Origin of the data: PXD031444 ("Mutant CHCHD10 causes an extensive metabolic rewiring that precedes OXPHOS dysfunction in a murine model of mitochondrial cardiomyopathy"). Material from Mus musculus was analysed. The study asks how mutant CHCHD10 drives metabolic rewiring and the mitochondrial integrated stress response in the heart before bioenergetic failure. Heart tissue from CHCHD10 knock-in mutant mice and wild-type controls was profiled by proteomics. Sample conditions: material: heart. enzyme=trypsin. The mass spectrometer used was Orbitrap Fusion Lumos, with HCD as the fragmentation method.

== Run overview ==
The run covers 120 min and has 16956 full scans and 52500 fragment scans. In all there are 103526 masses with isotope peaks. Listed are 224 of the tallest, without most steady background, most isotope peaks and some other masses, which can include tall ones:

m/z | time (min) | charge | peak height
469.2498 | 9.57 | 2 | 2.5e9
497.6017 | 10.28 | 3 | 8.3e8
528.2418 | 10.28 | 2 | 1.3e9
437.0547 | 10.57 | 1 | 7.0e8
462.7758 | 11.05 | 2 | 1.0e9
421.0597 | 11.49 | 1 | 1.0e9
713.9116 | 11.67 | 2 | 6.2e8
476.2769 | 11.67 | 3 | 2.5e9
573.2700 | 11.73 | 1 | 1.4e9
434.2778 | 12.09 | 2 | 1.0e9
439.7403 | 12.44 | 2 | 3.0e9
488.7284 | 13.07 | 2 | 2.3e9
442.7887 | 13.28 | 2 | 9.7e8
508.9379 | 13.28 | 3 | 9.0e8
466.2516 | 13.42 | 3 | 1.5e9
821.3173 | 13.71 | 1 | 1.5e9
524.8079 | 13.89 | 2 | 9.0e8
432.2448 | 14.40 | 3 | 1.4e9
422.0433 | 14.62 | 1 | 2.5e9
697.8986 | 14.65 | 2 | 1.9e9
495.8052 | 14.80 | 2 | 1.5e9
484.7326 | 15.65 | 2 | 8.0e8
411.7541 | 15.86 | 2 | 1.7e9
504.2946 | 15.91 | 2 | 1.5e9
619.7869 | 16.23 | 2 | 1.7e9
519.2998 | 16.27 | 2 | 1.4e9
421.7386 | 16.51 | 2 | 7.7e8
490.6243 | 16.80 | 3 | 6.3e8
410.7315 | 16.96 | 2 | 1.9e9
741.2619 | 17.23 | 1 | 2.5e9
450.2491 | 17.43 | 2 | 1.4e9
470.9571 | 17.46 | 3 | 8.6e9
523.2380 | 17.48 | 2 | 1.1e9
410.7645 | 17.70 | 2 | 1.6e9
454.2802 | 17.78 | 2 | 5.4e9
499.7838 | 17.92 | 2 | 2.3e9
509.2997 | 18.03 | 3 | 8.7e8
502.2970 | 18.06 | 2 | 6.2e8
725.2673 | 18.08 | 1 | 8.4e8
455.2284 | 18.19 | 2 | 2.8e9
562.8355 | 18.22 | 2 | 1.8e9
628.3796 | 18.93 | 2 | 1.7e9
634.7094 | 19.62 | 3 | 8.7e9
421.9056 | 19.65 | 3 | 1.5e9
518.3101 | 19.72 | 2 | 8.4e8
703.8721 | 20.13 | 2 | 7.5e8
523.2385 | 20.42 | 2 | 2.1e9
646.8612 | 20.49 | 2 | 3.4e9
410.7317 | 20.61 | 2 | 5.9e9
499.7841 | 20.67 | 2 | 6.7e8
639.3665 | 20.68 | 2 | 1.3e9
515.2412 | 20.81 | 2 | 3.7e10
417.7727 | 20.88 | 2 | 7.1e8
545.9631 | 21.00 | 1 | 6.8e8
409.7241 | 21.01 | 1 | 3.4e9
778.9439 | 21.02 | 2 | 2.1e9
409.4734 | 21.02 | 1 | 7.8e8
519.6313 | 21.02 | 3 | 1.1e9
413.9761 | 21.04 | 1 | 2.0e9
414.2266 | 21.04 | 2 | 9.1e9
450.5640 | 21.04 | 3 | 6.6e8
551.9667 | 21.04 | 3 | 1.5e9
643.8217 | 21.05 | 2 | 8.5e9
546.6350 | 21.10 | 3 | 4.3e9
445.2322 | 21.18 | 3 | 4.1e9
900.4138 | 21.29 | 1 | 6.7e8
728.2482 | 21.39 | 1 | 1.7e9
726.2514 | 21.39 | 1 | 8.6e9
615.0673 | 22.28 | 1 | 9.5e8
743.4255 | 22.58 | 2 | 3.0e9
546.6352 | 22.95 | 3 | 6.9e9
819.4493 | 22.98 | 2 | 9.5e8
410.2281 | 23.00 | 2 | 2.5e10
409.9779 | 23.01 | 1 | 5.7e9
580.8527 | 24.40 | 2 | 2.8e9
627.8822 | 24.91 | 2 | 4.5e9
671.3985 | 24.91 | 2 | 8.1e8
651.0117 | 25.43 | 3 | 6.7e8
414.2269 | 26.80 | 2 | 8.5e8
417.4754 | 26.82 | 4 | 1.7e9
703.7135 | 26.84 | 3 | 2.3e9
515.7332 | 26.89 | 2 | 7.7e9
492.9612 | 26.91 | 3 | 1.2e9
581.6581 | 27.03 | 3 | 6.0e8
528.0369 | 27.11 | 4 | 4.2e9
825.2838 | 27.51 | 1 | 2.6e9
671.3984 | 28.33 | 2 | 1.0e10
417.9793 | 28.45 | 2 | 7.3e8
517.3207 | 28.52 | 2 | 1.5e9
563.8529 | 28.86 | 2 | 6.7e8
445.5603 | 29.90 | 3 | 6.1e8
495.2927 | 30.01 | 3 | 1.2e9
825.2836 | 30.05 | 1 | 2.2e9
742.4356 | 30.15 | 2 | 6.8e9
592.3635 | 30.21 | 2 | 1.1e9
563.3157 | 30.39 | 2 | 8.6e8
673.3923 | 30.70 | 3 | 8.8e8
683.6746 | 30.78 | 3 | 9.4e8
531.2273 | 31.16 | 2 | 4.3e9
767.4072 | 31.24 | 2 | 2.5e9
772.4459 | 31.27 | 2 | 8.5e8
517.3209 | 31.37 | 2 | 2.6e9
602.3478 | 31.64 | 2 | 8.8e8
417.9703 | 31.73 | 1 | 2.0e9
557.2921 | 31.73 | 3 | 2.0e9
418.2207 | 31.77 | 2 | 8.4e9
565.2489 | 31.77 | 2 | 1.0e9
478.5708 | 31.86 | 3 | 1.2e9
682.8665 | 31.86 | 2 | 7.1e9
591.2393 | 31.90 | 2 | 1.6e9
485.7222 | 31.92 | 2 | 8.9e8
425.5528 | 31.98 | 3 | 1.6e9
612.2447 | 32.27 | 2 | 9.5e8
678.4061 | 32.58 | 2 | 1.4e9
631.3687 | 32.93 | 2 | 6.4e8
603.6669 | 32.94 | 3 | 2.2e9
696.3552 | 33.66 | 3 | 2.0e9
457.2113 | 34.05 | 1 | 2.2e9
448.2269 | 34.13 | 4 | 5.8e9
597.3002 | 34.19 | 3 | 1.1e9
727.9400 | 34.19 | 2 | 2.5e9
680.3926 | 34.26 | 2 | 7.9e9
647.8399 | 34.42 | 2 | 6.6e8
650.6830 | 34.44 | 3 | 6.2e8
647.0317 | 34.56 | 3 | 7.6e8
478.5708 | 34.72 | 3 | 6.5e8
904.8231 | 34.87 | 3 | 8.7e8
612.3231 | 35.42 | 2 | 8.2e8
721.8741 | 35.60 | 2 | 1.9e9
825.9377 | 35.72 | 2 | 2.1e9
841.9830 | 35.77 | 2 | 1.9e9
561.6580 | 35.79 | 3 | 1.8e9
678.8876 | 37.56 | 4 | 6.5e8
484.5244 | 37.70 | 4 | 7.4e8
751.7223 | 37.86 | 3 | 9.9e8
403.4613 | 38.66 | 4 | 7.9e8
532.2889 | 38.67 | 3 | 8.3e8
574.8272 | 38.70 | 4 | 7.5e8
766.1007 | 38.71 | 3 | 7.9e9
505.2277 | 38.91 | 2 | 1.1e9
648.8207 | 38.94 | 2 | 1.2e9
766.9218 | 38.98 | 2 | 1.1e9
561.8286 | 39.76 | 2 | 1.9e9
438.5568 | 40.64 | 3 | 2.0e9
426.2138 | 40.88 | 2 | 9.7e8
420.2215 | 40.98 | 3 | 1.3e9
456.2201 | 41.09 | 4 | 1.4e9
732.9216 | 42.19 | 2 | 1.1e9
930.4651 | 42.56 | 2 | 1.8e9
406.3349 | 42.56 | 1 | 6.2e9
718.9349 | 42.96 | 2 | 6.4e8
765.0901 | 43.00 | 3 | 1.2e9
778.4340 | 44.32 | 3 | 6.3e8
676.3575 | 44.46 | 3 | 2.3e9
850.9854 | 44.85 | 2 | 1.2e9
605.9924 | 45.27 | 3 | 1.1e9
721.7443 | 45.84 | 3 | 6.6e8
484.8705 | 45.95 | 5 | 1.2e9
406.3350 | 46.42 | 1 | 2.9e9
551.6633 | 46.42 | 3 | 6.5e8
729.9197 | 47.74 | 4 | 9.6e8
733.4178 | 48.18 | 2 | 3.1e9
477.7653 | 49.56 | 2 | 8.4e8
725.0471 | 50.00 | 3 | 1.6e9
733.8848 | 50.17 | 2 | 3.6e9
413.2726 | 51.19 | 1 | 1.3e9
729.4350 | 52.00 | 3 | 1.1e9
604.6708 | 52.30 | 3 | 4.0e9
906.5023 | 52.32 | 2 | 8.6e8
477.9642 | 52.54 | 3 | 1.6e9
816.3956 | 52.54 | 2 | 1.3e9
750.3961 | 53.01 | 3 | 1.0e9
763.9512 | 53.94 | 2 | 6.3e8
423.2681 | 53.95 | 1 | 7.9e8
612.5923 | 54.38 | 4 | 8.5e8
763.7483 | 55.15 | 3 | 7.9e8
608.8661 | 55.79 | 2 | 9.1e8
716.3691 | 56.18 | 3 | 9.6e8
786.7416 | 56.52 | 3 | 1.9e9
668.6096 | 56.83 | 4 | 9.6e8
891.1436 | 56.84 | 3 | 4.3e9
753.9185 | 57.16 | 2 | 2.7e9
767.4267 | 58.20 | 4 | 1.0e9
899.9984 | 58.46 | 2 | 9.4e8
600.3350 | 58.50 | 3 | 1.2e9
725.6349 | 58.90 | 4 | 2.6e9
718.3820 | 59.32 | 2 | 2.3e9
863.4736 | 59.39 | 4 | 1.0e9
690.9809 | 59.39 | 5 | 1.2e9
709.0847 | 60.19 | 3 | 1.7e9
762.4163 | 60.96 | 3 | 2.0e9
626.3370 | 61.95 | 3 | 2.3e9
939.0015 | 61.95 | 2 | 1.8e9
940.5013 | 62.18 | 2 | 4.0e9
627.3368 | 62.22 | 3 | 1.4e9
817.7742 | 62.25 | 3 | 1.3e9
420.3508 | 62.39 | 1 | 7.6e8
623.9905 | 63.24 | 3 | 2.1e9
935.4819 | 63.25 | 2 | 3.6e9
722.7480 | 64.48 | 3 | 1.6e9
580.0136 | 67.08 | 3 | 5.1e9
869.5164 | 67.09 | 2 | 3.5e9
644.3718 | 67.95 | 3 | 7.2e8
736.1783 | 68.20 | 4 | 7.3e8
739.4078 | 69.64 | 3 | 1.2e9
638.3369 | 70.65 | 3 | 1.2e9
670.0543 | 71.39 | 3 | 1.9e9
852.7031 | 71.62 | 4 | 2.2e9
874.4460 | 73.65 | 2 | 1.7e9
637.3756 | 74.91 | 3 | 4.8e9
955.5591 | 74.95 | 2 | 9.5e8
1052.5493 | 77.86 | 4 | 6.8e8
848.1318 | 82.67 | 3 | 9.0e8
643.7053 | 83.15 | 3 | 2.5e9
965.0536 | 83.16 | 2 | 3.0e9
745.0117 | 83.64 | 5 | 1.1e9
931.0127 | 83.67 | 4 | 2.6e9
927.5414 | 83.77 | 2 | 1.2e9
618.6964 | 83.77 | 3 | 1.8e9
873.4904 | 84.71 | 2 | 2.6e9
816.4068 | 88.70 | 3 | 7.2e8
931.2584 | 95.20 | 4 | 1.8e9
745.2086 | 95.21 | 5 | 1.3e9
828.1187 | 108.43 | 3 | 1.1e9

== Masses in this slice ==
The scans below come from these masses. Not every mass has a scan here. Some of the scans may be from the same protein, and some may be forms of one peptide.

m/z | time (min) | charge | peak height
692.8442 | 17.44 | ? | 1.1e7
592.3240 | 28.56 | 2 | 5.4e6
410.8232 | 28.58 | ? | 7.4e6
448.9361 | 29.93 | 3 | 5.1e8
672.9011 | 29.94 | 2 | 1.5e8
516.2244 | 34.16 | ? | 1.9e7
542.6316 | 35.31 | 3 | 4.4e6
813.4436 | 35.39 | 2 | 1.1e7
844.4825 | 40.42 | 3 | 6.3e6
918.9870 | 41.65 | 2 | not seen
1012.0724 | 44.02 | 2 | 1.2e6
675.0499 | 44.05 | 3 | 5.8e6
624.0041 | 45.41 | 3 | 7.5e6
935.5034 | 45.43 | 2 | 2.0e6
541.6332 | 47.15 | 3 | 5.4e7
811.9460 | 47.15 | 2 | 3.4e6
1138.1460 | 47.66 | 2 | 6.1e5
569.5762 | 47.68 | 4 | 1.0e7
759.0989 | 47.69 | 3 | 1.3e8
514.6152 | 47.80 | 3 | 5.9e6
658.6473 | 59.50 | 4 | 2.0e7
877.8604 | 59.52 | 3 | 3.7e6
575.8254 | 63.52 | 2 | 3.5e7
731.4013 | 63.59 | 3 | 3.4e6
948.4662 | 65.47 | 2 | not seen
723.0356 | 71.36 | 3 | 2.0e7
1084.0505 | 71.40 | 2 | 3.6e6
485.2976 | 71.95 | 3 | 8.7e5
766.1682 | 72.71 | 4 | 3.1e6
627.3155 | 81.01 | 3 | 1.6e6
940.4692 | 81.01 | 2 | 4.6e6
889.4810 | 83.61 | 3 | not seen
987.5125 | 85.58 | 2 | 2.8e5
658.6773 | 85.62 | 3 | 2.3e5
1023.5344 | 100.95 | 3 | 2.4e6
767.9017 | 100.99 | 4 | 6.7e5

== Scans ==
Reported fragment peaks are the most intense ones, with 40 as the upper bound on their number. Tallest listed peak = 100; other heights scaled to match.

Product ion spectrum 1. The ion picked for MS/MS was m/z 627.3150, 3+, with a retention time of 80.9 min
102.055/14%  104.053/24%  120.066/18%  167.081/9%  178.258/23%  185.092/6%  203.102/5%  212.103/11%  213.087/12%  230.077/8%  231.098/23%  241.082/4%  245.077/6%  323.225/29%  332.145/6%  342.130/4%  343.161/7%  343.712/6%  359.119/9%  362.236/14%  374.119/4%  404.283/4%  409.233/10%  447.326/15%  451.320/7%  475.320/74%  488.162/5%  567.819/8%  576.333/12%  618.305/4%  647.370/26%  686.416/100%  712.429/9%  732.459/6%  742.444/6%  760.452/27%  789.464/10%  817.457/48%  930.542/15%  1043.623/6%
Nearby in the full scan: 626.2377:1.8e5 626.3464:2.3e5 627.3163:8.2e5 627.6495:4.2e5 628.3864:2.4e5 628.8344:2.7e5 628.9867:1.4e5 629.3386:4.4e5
Ions assigned: 120.066 is y1 +T; 362.236 is b1 +(+304.21)-G; 475.320 is b2 +I; 686.416 is b4 +PN; 817.457 is b5 +M; 930.542 is b6 +L; 1043.623 is b7 +L; 102.055 is y1-H2O; 231.098 is y2-H2O; 332.145 is y3-H2O; 447.326 is a2; 789.464 is a5; 212.103 is internal-PN; 230.077 is internal-ND; 245.077 is internal-DE; 343.161 is internal-LND; 359.119 is internal-NDE; 374.119 is internal-DEE; 488.162 is internal-NDEE; 104.053 is immonium M
ID: (+304.21)-GIPNMLLNDEETET
Posterior probability: 0.99
Source protein: Multifunctional methyltransferase subunit TRM112-like protein (Trmt112, Q9DCG9)

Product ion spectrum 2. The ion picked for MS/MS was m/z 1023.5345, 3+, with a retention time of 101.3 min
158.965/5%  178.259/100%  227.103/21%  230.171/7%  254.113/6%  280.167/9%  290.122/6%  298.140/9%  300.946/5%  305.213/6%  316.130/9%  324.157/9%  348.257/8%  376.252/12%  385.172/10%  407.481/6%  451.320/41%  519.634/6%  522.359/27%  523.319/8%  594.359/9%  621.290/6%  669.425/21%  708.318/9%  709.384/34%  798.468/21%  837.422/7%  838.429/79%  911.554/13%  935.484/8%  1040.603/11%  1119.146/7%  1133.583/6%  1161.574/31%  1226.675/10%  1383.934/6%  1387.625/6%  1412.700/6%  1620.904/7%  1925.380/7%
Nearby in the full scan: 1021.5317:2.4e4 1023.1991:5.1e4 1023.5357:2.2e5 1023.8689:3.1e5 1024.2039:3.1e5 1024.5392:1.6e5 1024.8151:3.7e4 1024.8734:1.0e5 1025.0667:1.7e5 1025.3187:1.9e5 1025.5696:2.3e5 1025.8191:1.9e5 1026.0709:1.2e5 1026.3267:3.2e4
Ions assigned: 451.320 is y1 +K(+304.21); 522.359 is y2 +A; 669.425 is y3 +F; 798.468 is y4 +E; 911.554 is y5 +I; 1040.603 is y6 +E; 1226.675 is y7 +W; 376.252 is b1 +(+304.21)-A; 523.319 is b2 +F; 594.359 is b3 +A; 709.384 is b4 +D; 838.429 is b5 +E; 935.484 is b6 +P; 1161.574 is b8 +PE; 348.257 is a1; 1133.583 is a8; 227.103 is internal-EP; 298.140 is internal-PEA; 316.130 is internal-WE; 324.157 is internal-EPP; 385.172 is internal-PEAS; 621.290 is internal-PPEPEA; 305.213 is intact tag
ID: (+304.21)-AFADEPPEPEASPSLWEIEFAK(+304.21)
Posterior probability: 0.99
Source protein: Small ribosomal subunit protein mS31 (Mrps31, Q61733)

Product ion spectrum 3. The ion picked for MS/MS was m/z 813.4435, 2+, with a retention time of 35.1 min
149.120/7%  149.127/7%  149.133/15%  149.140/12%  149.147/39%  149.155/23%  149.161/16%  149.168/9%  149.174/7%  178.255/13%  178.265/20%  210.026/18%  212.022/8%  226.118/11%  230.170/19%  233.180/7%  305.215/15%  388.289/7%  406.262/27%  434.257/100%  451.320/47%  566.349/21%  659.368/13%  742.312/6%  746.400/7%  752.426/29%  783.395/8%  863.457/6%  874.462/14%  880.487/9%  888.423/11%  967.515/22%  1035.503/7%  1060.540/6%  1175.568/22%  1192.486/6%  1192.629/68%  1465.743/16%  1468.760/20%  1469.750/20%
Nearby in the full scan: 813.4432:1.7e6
Ions assigned: 451.320 is y1 +K(+304.21); 566.349 is y2 +D; 752.426 is y3 +W; 880.487 is y4 +Q; 967.515 is y5 +S; 1192.629 is y7 +PQ; 434.257 is b1 +(+304.21)-E; 659.368 is b3 +PQ; 746.400 is b4 +S; 874.462 is b5 +Q; 1060.540 is b6 +W; 1175.568 is b7 +D; 863.457 is y4-NH3; 406.262 is a1; 226.118 is internal-PQ; 742.312 is internal-PQSQWD; 305.215 is intact tag
ID: (+304.21)-EPQSQWDK(+304.21)
Posterior probability: 0.99
Source protein: Apolipoprotein A-I (Apoa1, Q00623)

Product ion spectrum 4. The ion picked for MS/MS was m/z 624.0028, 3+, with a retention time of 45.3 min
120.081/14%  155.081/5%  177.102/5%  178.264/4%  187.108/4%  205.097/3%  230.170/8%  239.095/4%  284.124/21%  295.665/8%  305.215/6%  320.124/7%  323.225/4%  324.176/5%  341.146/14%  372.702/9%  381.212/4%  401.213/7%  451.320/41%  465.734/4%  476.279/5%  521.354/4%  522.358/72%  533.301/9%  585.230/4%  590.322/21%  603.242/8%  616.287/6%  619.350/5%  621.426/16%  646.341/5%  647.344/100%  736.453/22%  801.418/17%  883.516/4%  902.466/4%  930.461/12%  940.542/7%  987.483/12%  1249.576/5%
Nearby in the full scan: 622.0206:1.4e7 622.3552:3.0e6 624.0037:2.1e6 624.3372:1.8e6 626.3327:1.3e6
Ions assigned: 451.320 is y1 +K(+304.21); 522.358 is y2 +A; 621.426 is y3 +V; 736.453 is y4 +D; 883.516 is y5 +F; 940.542 is y6 +G; 476.279 is b3 +(+304.21)-GGG; 533.301 is b4 +G; 590.322 is b5 +G; 647.344 is b6 +G; 801.418 is b8 +PG; 930.461 is b9 +E; 987.483 is b10 +G; 1249.576 is b12 +FD; 619.350 is a6; 902.466 is a9; 155.081 is internal-GP; 177.102 is internal-GF-CO; 205.097 is internal-GF; 284.124 is internal-PGE; 320.124 is internal-GFD; 341.146 is internal-GPGE; 603.242 is internal-PGEGFD; 120.081 is immonium F; 305.215 is intact tag
ID: (+304.21)-GGGGGGPGEGFDVAK(+304.21)
Posterior probability: 0.99
Source protein: Developmentally-regulated GTP-binding protein 1 (Drg1, P32233)

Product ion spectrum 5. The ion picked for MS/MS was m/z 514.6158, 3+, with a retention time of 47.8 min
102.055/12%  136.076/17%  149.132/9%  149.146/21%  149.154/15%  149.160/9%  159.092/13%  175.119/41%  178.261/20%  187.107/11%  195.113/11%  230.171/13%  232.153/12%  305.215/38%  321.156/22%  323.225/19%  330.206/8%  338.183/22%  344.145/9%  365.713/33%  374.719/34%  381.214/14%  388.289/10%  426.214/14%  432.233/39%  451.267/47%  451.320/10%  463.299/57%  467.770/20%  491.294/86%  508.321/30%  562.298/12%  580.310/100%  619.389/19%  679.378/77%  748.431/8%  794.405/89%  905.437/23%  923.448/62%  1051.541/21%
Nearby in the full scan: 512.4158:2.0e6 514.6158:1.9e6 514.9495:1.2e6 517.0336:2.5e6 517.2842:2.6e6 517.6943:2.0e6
Ions assigned: 175.119 is y1 +R; 338.183 is y2 +Y; 451.267 is y3 +L; 580.310 is y4 +E; 679.378 is y5 +V; 794.405 is y6 +D; 923.448 is y7 +E; 619.389 is b2 +WK(+304.21); 748.431 is b3 +E; 374.719 is b3 2+; 432.233 is b4 2+ +D; 321.156 is y2-NH3; 562.298 is y4-H2O; 905.437 is y7-H2O; 365.713 is b3-H2O 2+; 344.145 is internal-EDV; 102.055 is immonium E; 136.076 is immonium Y; 159.092 is immonium W; 305.215 is intact tag
ID: WK(+304.21)EDVELYR
Posterior probability: 0.99
Source protein: Apolipoprotein A-I (Apoa1, Q00623)

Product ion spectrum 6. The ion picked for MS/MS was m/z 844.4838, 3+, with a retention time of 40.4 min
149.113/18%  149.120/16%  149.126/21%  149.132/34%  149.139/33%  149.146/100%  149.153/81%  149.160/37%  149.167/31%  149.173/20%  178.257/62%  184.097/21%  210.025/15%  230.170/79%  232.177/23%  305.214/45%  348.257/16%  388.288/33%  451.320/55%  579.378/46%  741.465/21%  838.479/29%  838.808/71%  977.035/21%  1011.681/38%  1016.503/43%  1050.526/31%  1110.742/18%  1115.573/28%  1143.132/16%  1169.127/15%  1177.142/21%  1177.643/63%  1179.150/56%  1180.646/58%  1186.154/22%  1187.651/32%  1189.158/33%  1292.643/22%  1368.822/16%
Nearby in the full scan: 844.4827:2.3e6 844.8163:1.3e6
Ions assigned: 451.320 is y1 +K(+304.21); 579.378 is y2 +Q; 1011.681 is y3 +K(+304.21); 1110.742 is y4 +V; 1368.822 is y6 +EE; 741.465 is y7 2+ +L; 1050.526 is b6; 1292.643 is b8 +LE; 977.035 is b11 2+ +EVK(+304.21); 838.479 is p-H2O 3+; 838.808 is p-NH3 3+; 305.214 is intact tag
ID: QEMNK(+304.21)DLEEVK(+304.21)QK(+304.21)
Posterior probability: 0.99
Source protein: Apolipoprotein A-I (Apoa1, Q00623)

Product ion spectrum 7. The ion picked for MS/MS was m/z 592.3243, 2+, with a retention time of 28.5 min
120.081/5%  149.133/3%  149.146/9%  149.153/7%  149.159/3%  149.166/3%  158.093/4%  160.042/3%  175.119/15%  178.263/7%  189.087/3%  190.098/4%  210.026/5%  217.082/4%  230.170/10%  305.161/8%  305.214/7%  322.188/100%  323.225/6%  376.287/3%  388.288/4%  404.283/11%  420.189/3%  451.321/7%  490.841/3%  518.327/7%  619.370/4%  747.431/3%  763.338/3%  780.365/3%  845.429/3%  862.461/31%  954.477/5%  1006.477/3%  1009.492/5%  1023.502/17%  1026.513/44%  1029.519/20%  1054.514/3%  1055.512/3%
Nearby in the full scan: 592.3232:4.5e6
Ions assigned: 175.119 is y1 +R; 322.188 is y2 +F; 780.365 is y6; 404.283 is b1 +(+304.21)-V; 518.327 is b2 +N; 619.370 is b3 +T; 747.431 is b4 +Q; 862.461 is b5 +D; 158.093 is y1-NH3; 305.161 is y2-NH3; 420.189 is y3-NH3; 763.338 is y6-NH3; 845.429 is b5-NH3; 376.287 is a1; 120.081 is immonium F; 305.214 is intact tag
ID: (+304.21)-VNTQDFR
Posterior probability: 0.99
Source protein: Tight junction protein 2 (Tjp2, Q9Z0U1)

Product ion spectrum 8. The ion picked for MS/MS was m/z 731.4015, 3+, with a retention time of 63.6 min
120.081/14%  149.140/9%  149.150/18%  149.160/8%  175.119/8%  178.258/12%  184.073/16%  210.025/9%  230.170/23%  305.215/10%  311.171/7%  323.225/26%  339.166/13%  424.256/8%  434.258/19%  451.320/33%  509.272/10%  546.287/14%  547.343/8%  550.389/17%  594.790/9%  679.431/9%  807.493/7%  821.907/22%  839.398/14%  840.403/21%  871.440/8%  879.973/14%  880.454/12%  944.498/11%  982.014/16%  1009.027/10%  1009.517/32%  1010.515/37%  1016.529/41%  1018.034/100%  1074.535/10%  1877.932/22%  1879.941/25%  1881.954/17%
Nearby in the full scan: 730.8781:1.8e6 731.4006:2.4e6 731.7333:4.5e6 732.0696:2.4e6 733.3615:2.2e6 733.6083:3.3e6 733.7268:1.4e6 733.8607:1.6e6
Ions assigned: 451.320 is y1 +K(+304.21); 550.389 is y2 +V; 679.431 is y3 +E; 807.493 is y4 +Q; 879.973 is y12 2+; 434.258 is b1 +(+304.21)-E; 547.343 is b2 +I; 546.287 is b7 2+; 821.907 is b11 2+; 871.440 is b12 2+ +V; 1074.535 is b7-NH3; 120.081 is immonium F; 305.215 is intact tag
ID: (+304.21)-EIGSERDFFQEVK(+304.21)
Posterior probability: 0.99
Source protein: Thioredoxin domain-containing protein 9 (Txndc9, Q9CQ79)

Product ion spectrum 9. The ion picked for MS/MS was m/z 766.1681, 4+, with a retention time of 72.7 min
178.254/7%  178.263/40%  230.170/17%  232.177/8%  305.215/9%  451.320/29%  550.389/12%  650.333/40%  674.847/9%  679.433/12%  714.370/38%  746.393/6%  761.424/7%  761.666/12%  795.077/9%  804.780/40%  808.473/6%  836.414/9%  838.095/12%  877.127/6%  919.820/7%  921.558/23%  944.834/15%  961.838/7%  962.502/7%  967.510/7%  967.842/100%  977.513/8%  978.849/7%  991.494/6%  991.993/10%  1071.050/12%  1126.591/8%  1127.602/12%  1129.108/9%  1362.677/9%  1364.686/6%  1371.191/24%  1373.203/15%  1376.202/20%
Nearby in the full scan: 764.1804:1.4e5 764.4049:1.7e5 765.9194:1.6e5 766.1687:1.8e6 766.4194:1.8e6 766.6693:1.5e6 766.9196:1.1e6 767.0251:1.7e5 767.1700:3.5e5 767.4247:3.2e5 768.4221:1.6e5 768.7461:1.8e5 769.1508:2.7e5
Ions assigned: 451.320 is y1 +K(+304.21); 550.389 is y2 +V; 679.433 is y3 +E; 808.473 is y4 +E; 921.558 is y5 +L; 804.780 is y14 3+; 650.333 is b3 +(+304.21)-ETD; 836.414 is b4 +W; 674.847 is b8 2+; 1071.050 is b12 2+; 714.370 is b12 3+; 1127.602 is b13 2+ +L; 795.077 is b14 3+ +E; 838.095 is b15 3+ +E; 761.666 is p-H2O 4+; 305.215 is intact tag
ID: (+304.21)-ETDWVRQEMNK(+304.21)DLEEVK(+304.21)
Posterior probability: 0.99
Source protein: Apolipoprotein A-I (Apoa1, Q00623)

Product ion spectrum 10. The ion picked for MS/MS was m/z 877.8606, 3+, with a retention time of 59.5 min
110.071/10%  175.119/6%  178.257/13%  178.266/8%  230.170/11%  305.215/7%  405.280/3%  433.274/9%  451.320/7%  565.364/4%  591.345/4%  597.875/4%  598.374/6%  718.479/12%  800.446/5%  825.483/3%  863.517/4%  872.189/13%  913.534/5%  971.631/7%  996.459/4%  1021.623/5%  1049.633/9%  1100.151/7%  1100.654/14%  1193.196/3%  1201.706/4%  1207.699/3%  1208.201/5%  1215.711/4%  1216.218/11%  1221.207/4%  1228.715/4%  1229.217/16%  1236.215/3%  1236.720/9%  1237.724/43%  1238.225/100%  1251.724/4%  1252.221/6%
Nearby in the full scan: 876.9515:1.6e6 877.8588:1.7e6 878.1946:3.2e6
Ions assigned: 175.119 is y1 +R; 971.631 is y6; 1049.633 is y17 2+; 1100.151 is y18 2+ +T; 433.274 is b1 +(+304.21)-Q; 591.345 is b3 +TG; 1229.217 is b18 2+; 863.517 is y13-H2O 2+; 405.280 is a1; 872.189 is p-NH3 3+; 305.215 is intact tag; 1100.654 is y18 2+ M+1
ID: (+304.21)-QTGPISATLVMTRPIK(+304.21)GPR
Posterior probability: 0.90
Source protein: Fibulin-5 (Fbln5, Q9WVH9)

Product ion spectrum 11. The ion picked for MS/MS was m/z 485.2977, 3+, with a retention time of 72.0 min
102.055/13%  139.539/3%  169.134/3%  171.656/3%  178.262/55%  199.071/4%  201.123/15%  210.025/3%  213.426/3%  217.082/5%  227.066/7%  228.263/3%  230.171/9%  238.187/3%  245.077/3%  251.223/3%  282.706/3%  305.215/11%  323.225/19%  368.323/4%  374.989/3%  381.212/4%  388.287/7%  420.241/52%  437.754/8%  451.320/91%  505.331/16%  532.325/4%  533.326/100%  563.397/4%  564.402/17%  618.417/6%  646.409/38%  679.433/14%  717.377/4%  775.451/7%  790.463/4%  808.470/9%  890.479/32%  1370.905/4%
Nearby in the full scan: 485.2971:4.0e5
Ions assigned: 451.320 is y1 +K(+304.21); 564.402 is y2 +L; 282.706 is y2 2+; 679.433 is y3 +D; 808.470 is y4 +E; 420.241 is b1 +(+304.21)-D; 533.326 is b2 +L; 646.409 is b3 +I; 775.451 is b4 +E; 890.479 is b5 +D; 790.463 is y4-H2O; 505.331 is a2; 618.417 is a3; 217.082 is internal-ED-CO; 227.066 is internal-ED-H2O; 245.077 is internal-ED; 102.055 is immonium E; 305.215 is intact tag
ID: (+304.21)-DLIEDLK(+304.21)
Posterior probability: 0.99
Source protein: Annexin A6 (Anxa6, P14824) (or a close relative)

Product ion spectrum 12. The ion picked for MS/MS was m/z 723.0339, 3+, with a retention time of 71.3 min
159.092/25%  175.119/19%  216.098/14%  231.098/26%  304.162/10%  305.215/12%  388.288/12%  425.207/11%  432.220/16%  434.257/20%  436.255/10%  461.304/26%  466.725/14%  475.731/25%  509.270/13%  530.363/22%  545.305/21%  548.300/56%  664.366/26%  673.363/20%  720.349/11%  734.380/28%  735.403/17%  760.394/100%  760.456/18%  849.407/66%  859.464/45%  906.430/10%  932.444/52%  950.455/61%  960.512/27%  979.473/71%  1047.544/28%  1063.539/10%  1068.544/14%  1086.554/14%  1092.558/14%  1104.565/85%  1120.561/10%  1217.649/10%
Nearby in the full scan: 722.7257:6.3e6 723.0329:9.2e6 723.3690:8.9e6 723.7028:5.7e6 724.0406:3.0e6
Ions assigned: 175.119 is y1 +R; 304.162 is y2 +E; 432.220 is y3 +Q; 545.305 is y4 +L; 673.363 is y5 +Q; 760.394 is y6 +S; 859.464 is y7 +V; 960.512 is y8 +T; 1047.544 is y9 +S; 1104.565 is y10 +G; 1217.649 is y11 +L; 434.257 is b1 +(+304.21)-E; 548.300 is b2 +N; 734.380 is b3 +W; 849.407 is b4 +D; 950.455 is b5 +T; 1063.539 is b6 +L; 1120.561 is b7 +G; 1086.554 is y10-H2O; 932.444 is b5-H2O; 1092.558 is a7; 216.098 is internal-SQ; 159.092 is immonium W; 305.215 is intact tag
ID: (+304.21)-ENWDTLGSTVSQLQER
Posterior probability: 0.90
Source protein: Apolipoprotein A-I (Apoa1, Q00623)

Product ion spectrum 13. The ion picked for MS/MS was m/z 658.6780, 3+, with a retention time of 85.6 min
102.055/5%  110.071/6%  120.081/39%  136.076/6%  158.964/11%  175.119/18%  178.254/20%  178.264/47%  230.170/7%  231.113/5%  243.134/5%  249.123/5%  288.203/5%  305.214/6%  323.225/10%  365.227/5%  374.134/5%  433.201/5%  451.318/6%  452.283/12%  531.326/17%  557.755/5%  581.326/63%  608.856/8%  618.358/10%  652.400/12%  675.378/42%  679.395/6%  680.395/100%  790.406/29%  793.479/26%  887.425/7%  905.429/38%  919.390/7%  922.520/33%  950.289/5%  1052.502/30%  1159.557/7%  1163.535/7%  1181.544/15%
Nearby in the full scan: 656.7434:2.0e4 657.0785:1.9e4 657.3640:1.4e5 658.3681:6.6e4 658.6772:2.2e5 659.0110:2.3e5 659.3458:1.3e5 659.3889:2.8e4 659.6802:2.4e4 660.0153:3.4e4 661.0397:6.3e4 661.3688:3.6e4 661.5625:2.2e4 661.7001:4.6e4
Ions assigned: 175.119 is y1 +R; 288.203 is y2 +L; 531.326 is y5 +GSV; 618.358 is y6 +S; 675.378 is y7 +G; 790.406 is y8 +D; 905.429 is y9 +D; 1052.502 is y10 +F; 1181.544 is y11 +E; 452.283 is b1 +(+304.21)-F; 581.326 is b2 +E; 680.395 is b3 +V; 793.479 is b4 +I; 922.520 is b5 +E; 887.425 is y9-H2O; 1163.535 is y11-H2O; 652.400 is a3; 243.134 is internal-IE; 102.055 is immonium E; 120.081 is immonium F; 305.214 is intact tag
ID: (+304.21)-FEVIEFDDGSGSVLR
Posterior probability: 0.99
Source protein: Receptor-type tyrosine-protein phosphatase delta (Ptprd, Q64487)

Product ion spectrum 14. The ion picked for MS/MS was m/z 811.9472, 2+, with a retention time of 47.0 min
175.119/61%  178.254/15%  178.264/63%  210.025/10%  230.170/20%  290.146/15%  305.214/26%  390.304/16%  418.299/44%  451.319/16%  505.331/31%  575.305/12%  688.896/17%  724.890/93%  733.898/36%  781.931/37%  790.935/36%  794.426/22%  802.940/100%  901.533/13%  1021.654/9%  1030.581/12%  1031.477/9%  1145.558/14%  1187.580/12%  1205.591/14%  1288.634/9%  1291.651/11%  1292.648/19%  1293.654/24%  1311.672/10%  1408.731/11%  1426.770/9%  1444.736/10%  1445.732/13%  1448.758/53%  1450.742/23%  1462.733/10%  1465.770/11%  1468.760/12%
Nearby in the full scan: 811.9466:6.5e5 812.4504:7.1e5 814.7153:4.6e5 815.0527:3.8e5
Ions assigned: 175.119 is y1 +R; 290.146 is y2 +D; 1205.591 is y10; 418.299 is b1 +(+304.21)-L; 505.331 is b2 +S; 901.533 is b6; 1030.581 is b7 +E; 724.890 is b10 2+ +FRD; 575.305 is y4-H2O; 1187.580 is y10-H2O; 390.304 is a1; 802.940 is p-H2O 2+; 305.214 is intact tag
ID: (+304.21)-LSPVAEEFRDR
Posterior probability: 0.99
Source protein: Apolipoprotein A-I (Apoa1, Q00623)

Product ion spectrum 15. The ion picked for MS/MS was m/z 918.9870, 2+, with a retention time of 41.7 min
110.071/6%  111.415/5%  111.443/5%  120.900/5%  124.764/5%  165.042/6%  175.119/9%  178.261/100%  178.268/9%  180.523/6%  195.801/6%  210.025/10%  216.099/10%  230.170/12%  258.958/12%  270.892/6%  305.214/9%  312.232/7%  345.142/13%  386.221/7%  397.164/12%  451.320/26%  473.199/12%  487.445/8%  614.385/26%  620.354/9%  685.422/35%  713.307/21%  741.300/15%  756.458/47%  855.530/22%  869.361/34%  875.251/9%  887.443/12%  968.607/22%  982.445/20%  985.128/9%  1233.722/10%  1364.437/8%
Ions assigned: 451.320 is y1 +K(+304.21); 614.385 is y2 +Y; 685.422 is y3 +A; 756.458 is y4 +A; 855.530 is y5 +V; 968.607 is y6 +L; 1233.722 is y8 +HQ; 216.099 is b2 +TN; 345.142 is b3 +E; 473.199 is b4 +Q; 741.300 is b6 +MH; 869.361 is b7 +Q; 982.445 is b8 +L; 713.307 is a6; 397.164 is internal-QMH; 110.071 is immonium H; 305.214 is intact tag
ID: TNEQMHQLVAAYK(+304.21)
Posterior probability: 0.99
Source protein: Annexin A6 (Anxa6, P14824)

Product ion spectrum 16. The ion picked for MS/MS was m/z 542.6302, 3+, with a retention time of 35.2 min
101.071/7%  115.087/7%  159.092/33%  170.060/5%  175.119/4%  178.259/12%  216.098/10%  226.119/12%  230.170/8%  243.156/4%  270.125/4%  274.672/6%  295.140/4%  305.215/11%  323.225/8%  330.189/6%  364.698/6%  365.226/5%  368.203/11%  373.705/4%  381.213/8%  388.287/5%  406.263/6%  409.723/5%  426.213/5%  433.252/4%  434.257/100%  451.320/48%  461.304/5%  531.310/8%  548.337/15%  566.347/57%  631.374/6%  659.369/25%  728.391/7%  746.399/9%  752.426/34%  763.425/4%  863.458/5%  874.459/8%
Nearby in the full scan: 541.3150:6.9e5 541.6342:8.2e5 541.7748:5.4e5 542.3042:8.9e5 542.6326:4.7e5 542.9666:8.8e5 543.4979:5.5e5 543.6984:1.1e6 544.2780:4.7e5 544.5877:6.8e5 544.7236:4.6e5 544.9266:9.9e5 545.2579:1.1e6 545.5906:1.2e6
The same neutral mass as scan 3, at another charge and at about the same time. Recurring here: scan 3's b1, b3, b4, b5, y1, y2 and y3.
Ions assigned: 451.320 is y1 +K(+304.21); 566.347 is y2 +D; 752.426 is y3 +W; 434.257 is b1 +(+304.21)-E; 531.310 is b2 +P; 659.369 is b3 +Q; 746.399 is b4 +S; 874.459 is b5 +Q; 548.337 is y2-H2O; 274.672 is y2-H2O 2+; 368.203 is y3-NH3 2+; 863.458 is y4-NH3; 728.391 is b4-H2O; 406.263 is a1; 631.374 is a3; 216.098 is internal-QS; 226.119 is internal-PQ; 101.071 is immonium Q; 159.092 is immonium W; 305.215 is intact tag
ID: (+304.21)-EPQSQWDK(+304.21)
Posterior probability: 0.99
Source protein: Apolipoprotein A-I (Apoa1, Q00623)

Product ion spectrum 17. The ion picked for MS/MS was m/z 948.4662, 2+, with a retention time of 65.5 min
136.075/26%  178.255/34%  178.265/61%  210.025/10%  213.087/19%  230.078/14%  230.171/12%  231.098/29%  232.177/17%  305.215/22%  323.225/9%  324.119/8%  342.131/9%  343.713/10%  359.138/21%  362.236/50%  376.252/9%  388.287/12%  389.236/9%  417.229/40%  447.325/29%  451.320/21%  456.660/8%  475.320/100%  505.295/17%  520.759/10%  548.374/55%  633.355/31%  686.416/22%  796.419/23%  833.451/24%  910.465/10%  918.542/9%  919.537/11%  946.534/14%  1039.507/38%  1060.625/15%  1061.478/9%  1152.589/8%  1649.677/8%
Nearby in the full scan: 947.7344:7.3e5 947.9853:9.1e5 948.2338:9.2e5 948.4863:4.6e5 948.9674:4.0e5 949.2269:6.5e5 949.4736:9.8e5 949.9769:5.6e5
Against scan 1, the neutral mass is about 15.99 Da heavier. Recurring here: that scan's b1, b2 and b4. Shifted by that mass: scan 1's b5 to 833.451, b6 to 946.534.
Ions assigned: 362.236 is b1 +(+304.21)-G; 475.320 is b2 +I; 686.416 is b4 +PN; 833.451 is b5 +M(+15.99); 946.534 is b6 +L; 231.098 is y2-H2O; 447.325 is a2; 918.542 is a6; 359.138 is internal-PNM(+15.99); 305.215 is intact tag
ID: (+304.21)-GIPNM(+15.99)LLNDEETET
Posterior probability: 0.90
Source protein: Multifunctional methyltransferase subunit TRM112-like protein (Trmt112, Q9DCG9)

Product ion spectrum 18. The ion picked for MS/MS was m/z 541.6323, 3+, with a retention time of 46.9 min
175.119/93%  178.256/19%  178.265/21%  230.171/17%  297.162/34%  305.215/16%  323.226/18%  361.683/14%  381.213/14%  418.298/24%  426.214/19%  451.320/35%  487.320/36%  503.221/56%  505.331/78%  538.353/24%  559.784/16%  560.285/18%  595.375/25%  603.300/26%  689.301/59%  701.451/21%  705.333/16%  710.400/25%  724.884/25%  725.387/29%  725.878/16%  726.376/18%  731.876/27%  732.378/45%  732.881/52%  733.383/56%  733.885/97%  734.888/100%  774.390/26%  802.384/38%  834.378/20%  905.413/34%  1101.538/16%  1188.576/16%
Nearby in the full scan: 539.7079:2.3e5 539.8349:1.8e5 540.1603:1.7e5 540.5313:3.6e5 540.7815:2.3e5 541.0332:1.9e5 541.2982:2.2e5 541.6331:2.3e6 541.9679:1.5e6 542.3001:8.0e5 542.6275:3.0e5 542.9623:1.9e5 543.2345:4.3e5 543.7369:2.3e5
Same neutral mass as scan 14, in a different charge state and at about the same time. The peaks in common include scan 14's b1, b2, b10 2+ and y1.
Ions assigned: 175.119 is y1 +R; 297.162 is y4 2+ +FRD; 361.683 is y5 2+ +E; 559.784 is y9 2+; 603.300 is y10 2+ +S; 418.298 is b1 +(+304.21)-L; 505.331 is b2 +S; 701.451 is b4 +PV; 724.884 is b10 2+; 705.333 is y5-NH3; 834.378 is y6-NH3; 905.413 is y7-NH3; 1101.538 is y9-NH3; 1188.576 is y10-NH3; 487.320 is b2-H2O; 305.215 is intact tag; 560.285 is y9 2+ M+1; 725.387 is b10 2+ M+1
ID: (+304.21)-LSPVAEEFRDR
Posterior probability: 0.99
Source protein: Apolipoprotein A-I (Apoa1, Q00623)

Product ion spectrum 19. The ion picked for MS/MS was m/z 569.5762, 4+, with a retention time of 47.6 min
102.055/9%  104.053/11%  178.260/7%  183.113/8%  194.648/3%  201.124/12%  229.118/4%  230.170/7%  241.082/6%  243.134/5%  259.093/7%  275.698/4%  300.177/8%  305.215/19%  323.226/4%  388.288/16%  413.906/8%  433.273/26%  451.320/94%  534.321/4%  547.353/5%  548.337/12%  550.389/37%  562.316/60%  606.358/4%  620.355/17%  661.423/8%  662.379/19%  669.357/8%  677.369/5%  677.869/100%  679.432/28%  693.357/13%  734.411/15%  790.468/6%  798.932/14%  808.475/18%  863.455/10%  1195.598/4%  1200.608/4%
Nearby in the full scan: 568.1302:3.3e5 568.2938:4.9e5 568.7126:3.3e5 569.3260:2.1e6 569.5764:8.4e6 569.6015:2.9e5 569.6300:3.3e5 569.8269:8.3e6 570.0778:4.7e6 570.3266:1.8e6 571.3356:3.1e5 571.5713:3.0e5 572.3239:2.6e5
Compared with scan 9, this peptide measures about 786.37 Da lighter. Recurring here: that scan's y1, y2, y3 and y4. Shifted by that mass, divided by the ion's charge: that scan's b12 2+ to 677.869 (b6 2+ here), b13 2+ to 734.411 (b7 2+ here).
Ions assigned: 451.320 is y1 +K(+304.21); 550.389 is y2 +V; 275.698 is y2 2+; 679.432 is y3 +E; 808.475 is y4 +E; 433.273 is b1 +(+304.21)-Q; 562.316 is b2 +E; 693.357 is b3 +M; 620.355 is b5 2+ +NK(+304.21); 677.869 is b6 2+ +D; 734.411 is b7 2+ +L; 798.932 is b8 2+ +E; 863.455 is b9 2+ +E; 661.423 is y3-H2O; 790.468 is y4-H2O; 669.357 is b6-NH3 2+; 534.321 is a2; 201.124 is internal-DL-CO; 229.118 is internal-DL; 241.082 is internal-EE-H2O; 243.134 is internal-LE; 259.093 is internal-EE; 547.353 is internal-NK(+304.21); 548.337 is internal-K(+304.21)D; 662.379 is internal-NK(+304.21)D; 102.055 is immonium E; 104.053 is immonium M; 305.215 is intact tag
ID: (+304.21)-QEMNK(+304.21)DLEEVK(+304.21)
Posterior probability: 0.99
Source protein: Apolipoprotein A-I (Apoa1, Q00623)

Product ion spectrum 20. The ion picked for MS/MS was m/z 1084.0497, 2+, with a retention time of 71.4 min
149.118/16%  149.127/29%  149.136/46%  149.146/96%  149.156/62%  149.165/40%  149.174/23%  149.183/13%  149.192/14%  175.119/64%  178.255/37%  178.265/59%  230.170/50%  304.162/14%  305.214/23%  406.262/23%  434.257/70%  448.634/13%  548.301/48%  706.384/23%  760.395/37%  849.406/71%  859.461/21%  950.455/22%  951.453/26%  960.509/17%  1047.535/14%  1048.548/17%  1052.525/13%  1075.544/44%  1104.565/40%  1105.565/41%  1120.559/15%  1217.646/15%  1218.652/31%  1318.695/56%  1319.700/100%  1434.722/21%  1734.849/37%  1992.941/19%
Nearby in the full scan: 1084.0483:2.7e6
The same neutral mass as scan 12, in a different charge state and at about the same time. Recurring here: scan 12's y1, y2, y6, y7, y8, y9, y10 and y11.
Ions assigned: 175.119 is y1 +R; 304.162 is y2 +E; 760.395 is y6; 859.461 is y7 +V; 960.509 is y8 +T; 1047.535 is y9 +S; 1104.565 is y10 +G; 1217.646 is y11 +L; 1318.695 is y12 +T; 434.257 is b1 +(+304.21)-E; 548.301 is b2 +N; 849.406 is b4 +WD; 950.455 is b5 +T; 1120.559 is b7 +LG; 406.262 is a1; 706.384 is a3; 1075.544 is p-NH3 2+; 305.214 is intact tag; 951.453 is b5 M+1; 1105.565 is y10 M+1
ID: (+304.21)-ENWDTLGSTVSQLQER
Posterior probability: 0.99
Source protein: Apolipoprotein A-I (Apoa1, Q00623)

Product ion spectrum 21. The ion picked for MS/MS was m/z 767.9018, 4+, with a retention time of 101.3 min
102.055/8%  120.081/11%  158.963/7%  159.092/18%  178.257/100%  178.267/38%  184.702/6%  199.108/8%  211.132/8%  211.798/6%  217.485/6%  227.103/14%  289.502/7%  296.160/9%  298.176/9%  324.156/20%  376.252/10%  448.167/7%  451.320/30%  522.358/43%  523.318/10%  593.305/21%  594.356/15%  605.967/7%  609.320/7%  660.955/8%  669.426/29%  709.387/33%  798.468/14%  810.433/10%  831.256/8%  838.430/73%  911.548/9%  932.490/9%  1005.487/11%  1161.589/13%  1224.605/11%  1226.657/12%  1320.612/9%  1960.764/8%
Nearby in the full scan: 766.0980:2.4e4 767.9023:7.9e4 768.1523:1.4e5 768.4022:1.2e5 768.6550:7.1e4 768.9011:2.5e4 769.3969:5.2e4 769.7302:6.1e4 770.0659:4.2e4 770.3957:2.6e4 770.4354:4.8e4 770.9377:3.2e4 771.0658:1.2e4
Same neutral mass as scan 2, in a different charge state and at about the same time. The peaks in common include scan 2's b5, b8, y1, y2, y3, y4, y5 and y7.
Ions assigned: 451.320 is y1 +K(+304.21); 522.358 is y2 +A; 669.426 is y3 +F; 798.468 is y4 +E; 911.548 is y5 +I; 1226.657 is y7 +WE; 376.252 is b1 +(+304.21)-A; 523.318 is b2 +F; 594.356 is b3 +A; 709.387 is b4 +D; 838.430 is b5 +E; 1161.589 is b8 +PPE; 810.433 is a5; 199.108 is internal-EP-CO; 227.103 is internal-EP; 298.176 is internal-PSL; 324.156 is internal-EPP; 102.055 is immonium E; 120.081 is immonium F; 159.092 is immonium W
ID: (+304.21)-AFADEPPEPEASPSLWEIEFAK(+304.21)
Posterior probability: 0.99
Source protein: Small ribosomal subunit protein mS31 (Mrps31, Q61733)

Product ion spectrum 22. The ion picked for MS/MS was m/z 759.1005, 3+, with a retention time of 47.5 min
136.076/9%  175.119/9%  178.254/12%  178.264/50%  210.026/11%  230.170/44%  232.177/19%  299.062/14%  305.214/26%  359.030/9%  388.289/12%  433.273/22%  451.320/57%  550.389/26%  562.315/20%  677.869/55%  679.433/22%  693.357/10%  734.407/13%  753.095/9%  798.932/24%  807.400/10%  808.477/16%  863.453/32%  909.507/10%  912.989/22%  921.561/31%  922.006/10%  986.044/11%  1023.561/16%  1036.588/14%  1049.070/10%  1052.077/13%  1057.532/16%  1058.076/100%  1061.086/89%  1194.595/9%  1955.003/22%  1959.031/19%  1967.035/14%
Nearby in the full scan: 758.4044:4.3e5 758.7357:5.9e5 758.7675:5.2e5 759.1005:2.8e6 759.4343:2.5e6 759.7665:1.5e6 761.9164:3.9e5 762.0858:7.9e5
The same neutral mass as scan 19, in a different charge state and at about the same time. Shared peaks include that scan's b6 2+, b7 2+, b8 2+, b9 2+, y1, y2, y3 and y4.
Ions assigned: 451.320 is y1 +K(+304.21); 550.389 is y2 +V; 679.433 is y3 +E; 808.477 is y4 +E; 921.561 is y5 +L; 1036.588 is y6 +D; 922.006 is y10 2+; 433.273 is b1 +(+304.21)-Q; 562.315 is b2 +E; 693.357 is b3 +M; 807.400 is b4 +N; 677.869 is b6 2+ +K(+304.21)D; 734.407 is b7 2+ +L; 798.932 is b8 2+ +E; 863.453 is b9 2+ +E; 912.989 is b10 2+ +V; 753.095 is p-H2O 3+; 305.214 is intact tag
ID: (+304.21)-QEMNK(+304.21)DLEEVK(+304.21)
Posterior probability: 0.99
Source protein: Apolipoprotein A-I (Apoa1, Q00623)

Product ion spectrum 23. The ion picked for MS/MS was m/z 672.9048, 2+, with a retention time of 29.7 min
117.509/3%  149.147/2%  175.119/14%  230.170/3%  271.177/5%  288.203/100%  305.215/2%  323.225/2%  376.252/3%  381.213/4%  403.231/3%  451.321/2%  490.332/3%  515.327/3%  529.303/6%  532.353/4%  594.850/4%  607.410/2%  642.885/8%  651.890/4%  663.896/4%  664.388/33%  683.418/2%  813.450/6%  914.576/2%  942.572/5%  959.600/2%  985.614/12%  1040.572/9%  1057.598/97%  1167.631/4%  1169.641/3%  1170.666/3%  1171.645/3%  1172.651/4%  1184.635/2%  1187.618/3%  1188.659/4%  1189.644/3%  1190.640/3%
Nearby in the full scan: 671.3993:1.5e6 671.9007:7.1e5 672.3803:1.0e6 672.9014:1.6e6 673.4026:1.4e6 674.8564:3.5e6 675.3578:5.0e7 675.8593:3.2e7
Ions assigned: 175.119 is y1 +R; 288.203 is y2 +L; 403.231 is y3 +D; 813.450 is y7; 376.252 is b1 +(+304.21)-A; 532.353 is b2 +R; 942.572 is b6; 1057.598 is b7 +D; 529.303 is b7 2+; 271.177 is y2-NH3; 515.327 is b2-NH3; 683.418 is b4-NH3; 1040.572 is b7-NH3; 914.576 is a6; 663.896 is p-H2O 2+; 664.388 is p-NH3 2+; 305.215 is intact tag
ID: (+304.21)-ARPALEDLR
Posterior probability: 0.90
Source protein: Apolipoprotein A-I (Apoa1, Q00623)

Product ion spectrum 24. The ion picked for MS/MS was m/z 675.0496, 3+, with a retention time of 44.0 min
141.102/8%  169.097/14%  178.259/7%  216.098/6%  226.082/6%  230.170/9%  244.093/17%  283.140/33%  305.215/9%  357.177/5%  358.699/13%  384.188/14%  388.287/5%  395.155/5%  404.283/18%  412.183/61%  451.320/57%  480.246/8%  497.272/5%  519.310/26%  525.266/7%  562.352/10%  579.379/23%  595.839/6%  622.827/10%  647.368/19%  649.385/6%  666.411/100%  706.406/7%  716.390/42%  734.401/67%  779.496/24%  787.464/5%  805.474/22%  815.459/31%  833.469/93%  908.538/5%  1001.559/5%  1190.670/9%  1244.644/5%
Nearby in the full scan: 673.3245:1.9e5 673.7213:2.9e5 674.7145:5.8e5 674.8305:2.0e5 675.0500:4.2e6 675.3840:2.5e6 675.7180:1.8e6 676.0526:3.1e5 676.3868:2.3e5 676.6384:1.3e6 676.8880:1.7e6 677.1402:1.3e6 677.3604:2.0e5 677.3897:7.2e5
Ions assigned: 451.320 is y1 +K(+304.21); 579.379 is y2 +Q; 666.411 is y3 +S; 779.496 is y4 +I; 908.538 is y5 +E; 1190.670 is y8 +PAN; 595.839 is y8 2+; 404.283 is b1 +(+304.21)-V; 519.310 is b2 +D; 647.368 is b3 +Q; 734.401 is b4 +S; 833.469 is b5 +V; 1001.559 is b7 +PA; 1244.644 is b9 +NE; 562.352 is y2-NH3; 649.385 is y3-NH3; 716.390 is b4-H2O; 815.459 is b5-H2O; 706.406 is a4; 805.474 is a5; 141.102 is internal-PA-CO; 169.097 is internal-PA; 216.098 is internal-QS; 244.093 is internal-DQ; 283.140 is internal-PAN; 357.177 is internal-NEI; 412.183 is internal-PANE; 525.266 is internal-PANEI; 305.215 is intact tag
ID: (+304.21)-VDQSVPANEISQK(+304.21)
Posterior probability: 0.99
Source protein: Small ribosomal subunit protein mS31 (Mrps31, Q61733)

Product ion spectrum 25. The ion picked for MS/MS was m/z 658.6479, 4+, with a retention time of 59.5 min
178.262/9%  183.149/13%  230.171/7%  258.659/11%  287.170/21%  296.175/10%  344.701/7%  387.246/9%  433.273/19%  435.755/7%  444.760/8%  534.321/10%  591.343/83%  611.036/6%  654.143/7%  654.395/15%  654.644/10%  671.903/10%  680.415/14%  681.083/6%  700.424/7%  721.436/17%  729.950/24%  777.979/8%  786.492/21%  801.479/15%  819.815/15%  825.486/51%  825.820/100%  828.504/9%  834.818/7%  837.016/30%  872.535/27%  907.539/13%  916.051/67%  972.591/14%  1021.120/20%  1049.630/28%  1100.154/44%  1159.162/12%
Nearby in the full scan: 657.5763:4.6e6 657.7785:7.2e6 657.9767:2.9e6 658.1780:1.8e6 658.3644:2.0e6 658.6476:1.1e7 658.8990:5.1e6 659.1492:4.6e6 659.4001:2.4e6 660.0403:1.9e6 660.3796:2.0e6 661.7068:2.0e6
The same neutral mass as scan 10, in a different charge state and at about the same time. Recurring here: that scan's b1, b3, y17 2+ and y18 2+.
Ions assigned: 680.415 is y9 2+; 729.950 is y10 2+ +V; 786.492 is y11 2+ +L; 837.016 is y12 2+ +T; 872.535 is y13 2+ +A; 916.051 is y14 2+ +S; 611.036 is y14 3+; 972.591 is y15 2+ +I; 1021.120 is y16 2+ +P; 681.083 is y16 3+; 1049.630 is y17 2+ +G; 1100.154 is y18 2+ +T; 433.273 is b1 +(+304.21)-Q; 534.321 is b2 +T; 591.343 is b3 +G; 801.479 is b5 +PI; 671.903 is y9-NH3 2+; 721.436 is y10-NH3 2+; 777.979 is y11-NH3 2+; 828.504 is y12-NH3 2+; 907.539 is y14-NH3 2+; 654.143 is p-H2O 4+; 654.395 is p-NH3 4+; 654.644 is p-NH3 4+ M+1
ID: (+304.21)-QTGPISATLVMTRPIK(+304.21)GPR
Posterior probability: 0.99
Source protein: Fibulin-5 (Fbln5, Q9WVH9)

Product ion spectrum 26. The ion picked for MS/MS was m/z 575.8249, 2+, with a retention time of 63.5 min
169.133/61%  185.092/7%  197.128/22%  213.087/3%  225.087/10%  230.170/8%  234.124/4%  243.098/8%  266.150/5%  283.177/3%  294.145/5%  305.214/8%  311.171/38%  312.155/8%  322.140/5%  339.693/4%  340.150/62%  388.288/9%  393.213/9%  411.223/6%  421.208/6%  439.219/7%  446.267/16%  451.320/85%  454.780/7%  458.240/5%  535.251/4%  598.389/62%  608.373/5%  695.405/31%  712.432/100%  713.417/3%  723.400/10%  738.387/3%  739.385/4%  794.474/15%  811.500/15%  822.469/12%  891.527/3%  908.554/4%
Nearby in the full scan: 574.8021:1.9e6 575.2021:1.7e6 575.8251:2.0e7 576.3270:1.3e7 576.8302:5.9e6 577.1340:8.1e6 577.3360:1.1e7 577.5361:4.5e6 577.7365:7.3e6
Ions assigned: 811.500 is y7; 908.554 is y8 +P; 454.780 is y8 2+; 243.098 is b2 +(+42.01)-AE; 340.150 is b3 +P; 794.474 is y7-NH3; 891.527 is y8-NH3; 446.267 is y8-NH3 2+; 225.087 is b2-H2O; 322.140 is b3-H2O; 312.155 is a3
ID: (+42.01)-AEPLRGRGPR
Posterior probability: 0.40
Other contenders: something unlisted (0.60)
Source protein: NFATC2-interacting protein (Nfatc2ip, O09130), if the peptide is right

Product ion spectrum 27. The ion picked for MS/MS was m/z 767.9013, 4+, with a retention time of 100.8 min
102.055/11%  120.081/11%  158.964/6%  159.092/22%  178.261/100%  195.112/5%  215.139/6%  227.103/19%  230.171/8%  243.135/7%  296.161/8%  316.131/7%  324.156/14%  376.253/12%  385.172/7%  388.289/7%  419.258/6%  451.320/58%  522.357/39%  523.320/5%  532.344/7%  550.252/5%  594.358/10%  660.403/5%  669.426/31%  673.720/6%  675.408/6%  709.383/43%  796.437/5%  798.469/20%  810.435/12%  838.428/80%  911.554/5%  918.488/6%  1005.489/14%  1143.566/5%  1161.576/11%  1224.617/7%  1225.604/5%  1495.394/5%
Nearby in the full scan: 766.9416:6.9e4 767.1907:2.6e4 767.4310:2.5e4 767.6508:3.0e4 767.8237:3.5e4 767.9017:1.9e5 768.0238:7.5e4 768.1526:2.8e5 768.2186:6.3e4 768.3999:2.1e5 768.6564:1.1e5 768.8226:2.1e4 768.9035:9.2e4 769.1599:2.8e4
The same precursor as scan 21. Recurring here: scan 21's b4, b5, b8, y1, y2, y3, y4 and y5.
Ions assigned: 451.320 is y1 +K(+304.21); 522.357 is y2 +A; 669.426 is y3 +F; 798.469 is y4 +E; 911.554 is y5 +I; 376.253 is b1 +(+304.21)-A; 523.320 is b2 +F; 594.358 is b3 +A; 709.383 is b4 +D; 838.428 is b5 +E; 1161.576 is b8 +PPE; 1143.566 is b8-H2O; 810.435 is a5; 195.112 is internal-PP; 215.139 is internal-EI-CO; 227.103 is internal-EP; 243.135 is internal-EI; 316.131 is internal-WE; 324.156 is internal-EPP; 385.172 is internal-PEAS; 550.252 is internal-PPEPE; 102.055 is immonium E; 120.081 is immonium F; 159.092 is immonium W
ID: (+304.21)-AFADEPPEPEASPSLWEIEFAK(+304.21)
Posterior probability: 0.99
Source protein: Small ribosomal subunit protein mS31 (Mrps31, Q61733)

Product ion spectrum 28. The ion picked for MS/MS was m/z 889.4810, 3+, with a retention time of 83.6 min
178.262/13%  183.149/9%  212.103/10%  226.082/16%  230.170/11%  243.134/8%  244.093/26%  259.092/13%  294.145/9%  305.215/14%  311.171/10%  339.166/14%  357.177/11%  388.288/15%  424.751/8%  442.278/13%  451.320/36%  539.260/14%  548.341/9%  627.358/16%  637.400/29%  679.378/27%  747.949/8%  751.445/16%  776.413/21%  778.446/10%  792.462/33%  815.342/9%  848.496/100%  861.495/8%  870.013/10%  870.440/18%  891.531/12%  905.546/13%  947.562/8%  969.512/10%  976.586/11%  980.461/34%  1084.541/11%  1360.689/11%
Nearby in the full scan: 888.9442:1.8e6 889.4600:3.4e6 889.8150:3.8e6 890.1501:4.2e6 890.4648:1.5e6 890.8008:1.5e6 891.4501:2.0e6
Ions assigned: 451.320 is y1 +K(+304.21); 637.400 is y2 +W; 751.445 is y3 +N; 848.496 is y4 +P; 424.751 is y4 2+; 947.562 is y5 +V; 747.949 is y7 2+ +K(+304.21)D; 870.013 is y9 2+ +IM; 244.093 is b2 +EN; 357.177 is b3 +L; 815.342 is b7; 861.495 is y9-NH3 2+; 226.082 is b2-H2O; 339.166 is b3-H2O; 212.103 is internal-PN; 243.134 is internal-LE; 259.092 is internal-EE; 311.171 is internal-VPN; 548.341 is internal-K(+304.21)D; 679.378 is internal-MK(+304.21)D; 778.446 is internal-MK(+304.21)DV; 792.462 is internal-IMK(+304.21)D; 305.215 is intact tag
ID: ENLEEEAIIMK(+304.21)DVPNWK(+304.21)
Posterior probability: 0.99
Source protein: NADH dehydrogenase [ubiquinone] 1 alpha subcomplex subunit 13 (Ndufa13, Q9ERS2)

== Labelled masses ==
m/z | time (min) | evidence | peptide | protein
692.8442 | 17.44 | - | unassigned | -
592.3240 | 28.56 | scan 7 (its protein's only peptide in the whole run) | (+304.21)-VNTQDFR | Tjp2 (rests on one peptide)
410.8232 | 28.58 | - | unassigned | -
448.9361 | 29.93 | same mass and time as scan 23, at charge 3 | (+304.21)-ARPALEDLR | Apoa1
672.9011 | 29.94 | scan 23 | (+304.21)-ARPALEDLR | Apoa1
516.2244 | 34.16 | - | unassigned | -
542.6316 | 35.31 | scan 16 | (+304.21)-EPQSQWDK(+304.21) | Apoa1
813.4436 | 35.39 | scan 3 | (+304.21)-EPQSQWDK(+304.21) | Apoa1
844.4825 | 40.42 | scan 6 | QEMNK(+304.21)DLEEVK(+304.21)QK(+304.21) | Apoa1
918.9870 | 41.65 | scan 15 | TNEQMHQLVAAYK(+304.21) | Anxa6
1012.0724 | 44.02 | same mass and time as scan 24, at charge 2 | (+304.21)-VDQSVPANEISQK(+304.21) | Mrps31
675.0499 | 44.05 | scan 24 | (+304.21)-VDQSVPANEISQK(+304.21) | Mrps31
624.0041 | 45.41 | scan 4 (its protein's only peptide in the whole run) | (+304.21)-GGGGGGPGEGFDVAK(+304.21) | Drg1 (rests on one peptide)
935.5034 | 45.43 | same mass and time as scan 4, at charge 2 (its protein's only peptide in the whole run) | (+304.21)-GGGGGGPGEGFDVAK(+304.21) | Drg1 (rests on one peptide)
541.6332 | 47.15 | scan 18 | (+304.21)-LSPVAEEFRDR | Apoa1
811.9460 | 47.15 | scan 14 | (+304.21)-LSPVAEEFRDR | Apoa1
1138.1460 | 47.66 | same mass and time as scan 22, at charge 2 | (+304.21)-QEMNK(+304.21)DLEEVK(+304.21) | Apoa1
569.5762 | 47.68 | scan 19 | (+304.21)-QEMNK(+304.21)DLEEVK(+304.21) | Apoa1
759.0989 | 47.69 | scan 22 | (+304.21)-QEMNK(+304.21)DLEEVK(+304.21) | Apoa1
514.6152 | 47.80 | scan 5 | WK(+304.21)EDVELYR | Apoa1
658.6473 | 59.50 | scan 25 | (+304.21)-QTGPISATLVMTRPIK(+304.21)GPR | Fbln5
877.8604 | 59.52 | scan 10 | (+304.21)-QTGPISATLVMTRPIK(+304.21)GPR | Fbln5
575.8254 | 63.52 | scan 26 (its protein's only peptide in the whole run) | (+42.01)-AEPLRGRGPR (only a guess) | Nfatc2ip, if the peptide is right (rests on one peptide)
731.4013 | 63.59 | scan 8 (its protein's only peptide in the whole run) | (+304.21)-EIGSERDFFQEVK(+304.21) | Txndc9 (rests on one peptide)
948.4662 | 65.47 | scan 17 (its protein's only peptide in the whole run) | (+304.21)-GIPNM(+15.99)LLNDEETET | Trmt112 (rests on one peptide)
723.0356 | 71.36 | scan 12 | (+304.21)-ENWDTLGSTVSQLQER | Apoa1
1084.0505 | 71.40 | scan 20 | (+304.21)-ENWDTLGSTVSQLQER | Apoa1
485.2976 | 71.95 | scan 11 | (+304.21)-DLIEDLK(+304.21) | Anxa6 (or a close relative)
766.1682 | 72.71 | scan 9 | (+304.21)-ETDWVRQEMNK(+304.21)DLEEVK(+304.21) | Apoa1
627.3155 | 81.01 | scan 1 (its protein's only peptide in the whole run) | (+304.21)-GIPNMLLNDEETET | Trmt112 (rests on one peptide)
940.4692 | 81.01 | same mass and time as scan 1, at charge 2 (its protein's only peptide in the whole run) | (+304.21)-GIPNMLLNDEETET | Trmt112 (rests on one peptide)
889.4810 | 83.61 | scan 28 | ENLEEEAIIMK(+304.21)DVPNWK(+304.21) | Ndufa13
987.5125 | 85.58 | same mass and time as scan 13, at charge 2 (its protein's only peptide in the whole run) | (+304.21)-FEVIEFDDGSGSVLR | Ptprd (rests on one peptide)
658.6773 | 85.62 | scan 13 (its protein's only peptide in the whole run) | (+304.21)-FEVIEFDDGSGSVLR | Ptprd (rests on one peptide)
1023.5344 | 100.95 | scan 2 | (+304.21)-AFADEPPEPEASPSLWEIEFAK(+304.21) | Mrps31
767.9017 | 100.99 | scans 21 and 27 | (+304.21)-AFADEPPEPEASPSLWEIEFAK(+304.21) | Mrps31

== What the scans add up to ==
- Scans 2, 21, 24 and 27: 2 peptides of Small ribosomal subunit protein mS31 (Mrps31, Q61733). These scans cover residues 60-72 and 252-273 of its 384 residues.
- Scans 3, 5, 6, 9, 12, 14, 16, 18, 19, 20, 22 and 23: 8 peptides of Apolipoprotein A-I (Apoa1, Q00623). These scans cover residues 26-33, 71-86, 101-119, 131-139, 164-174 and 228-236 of its 264 residues.
- Scans 11 and 15: 2 peptides of Annexin A6 (Anxa6, P14824). These scans cover residues 69-75 and 123-135 of its 673 residues. 1 of the peptides could also come from a close relative.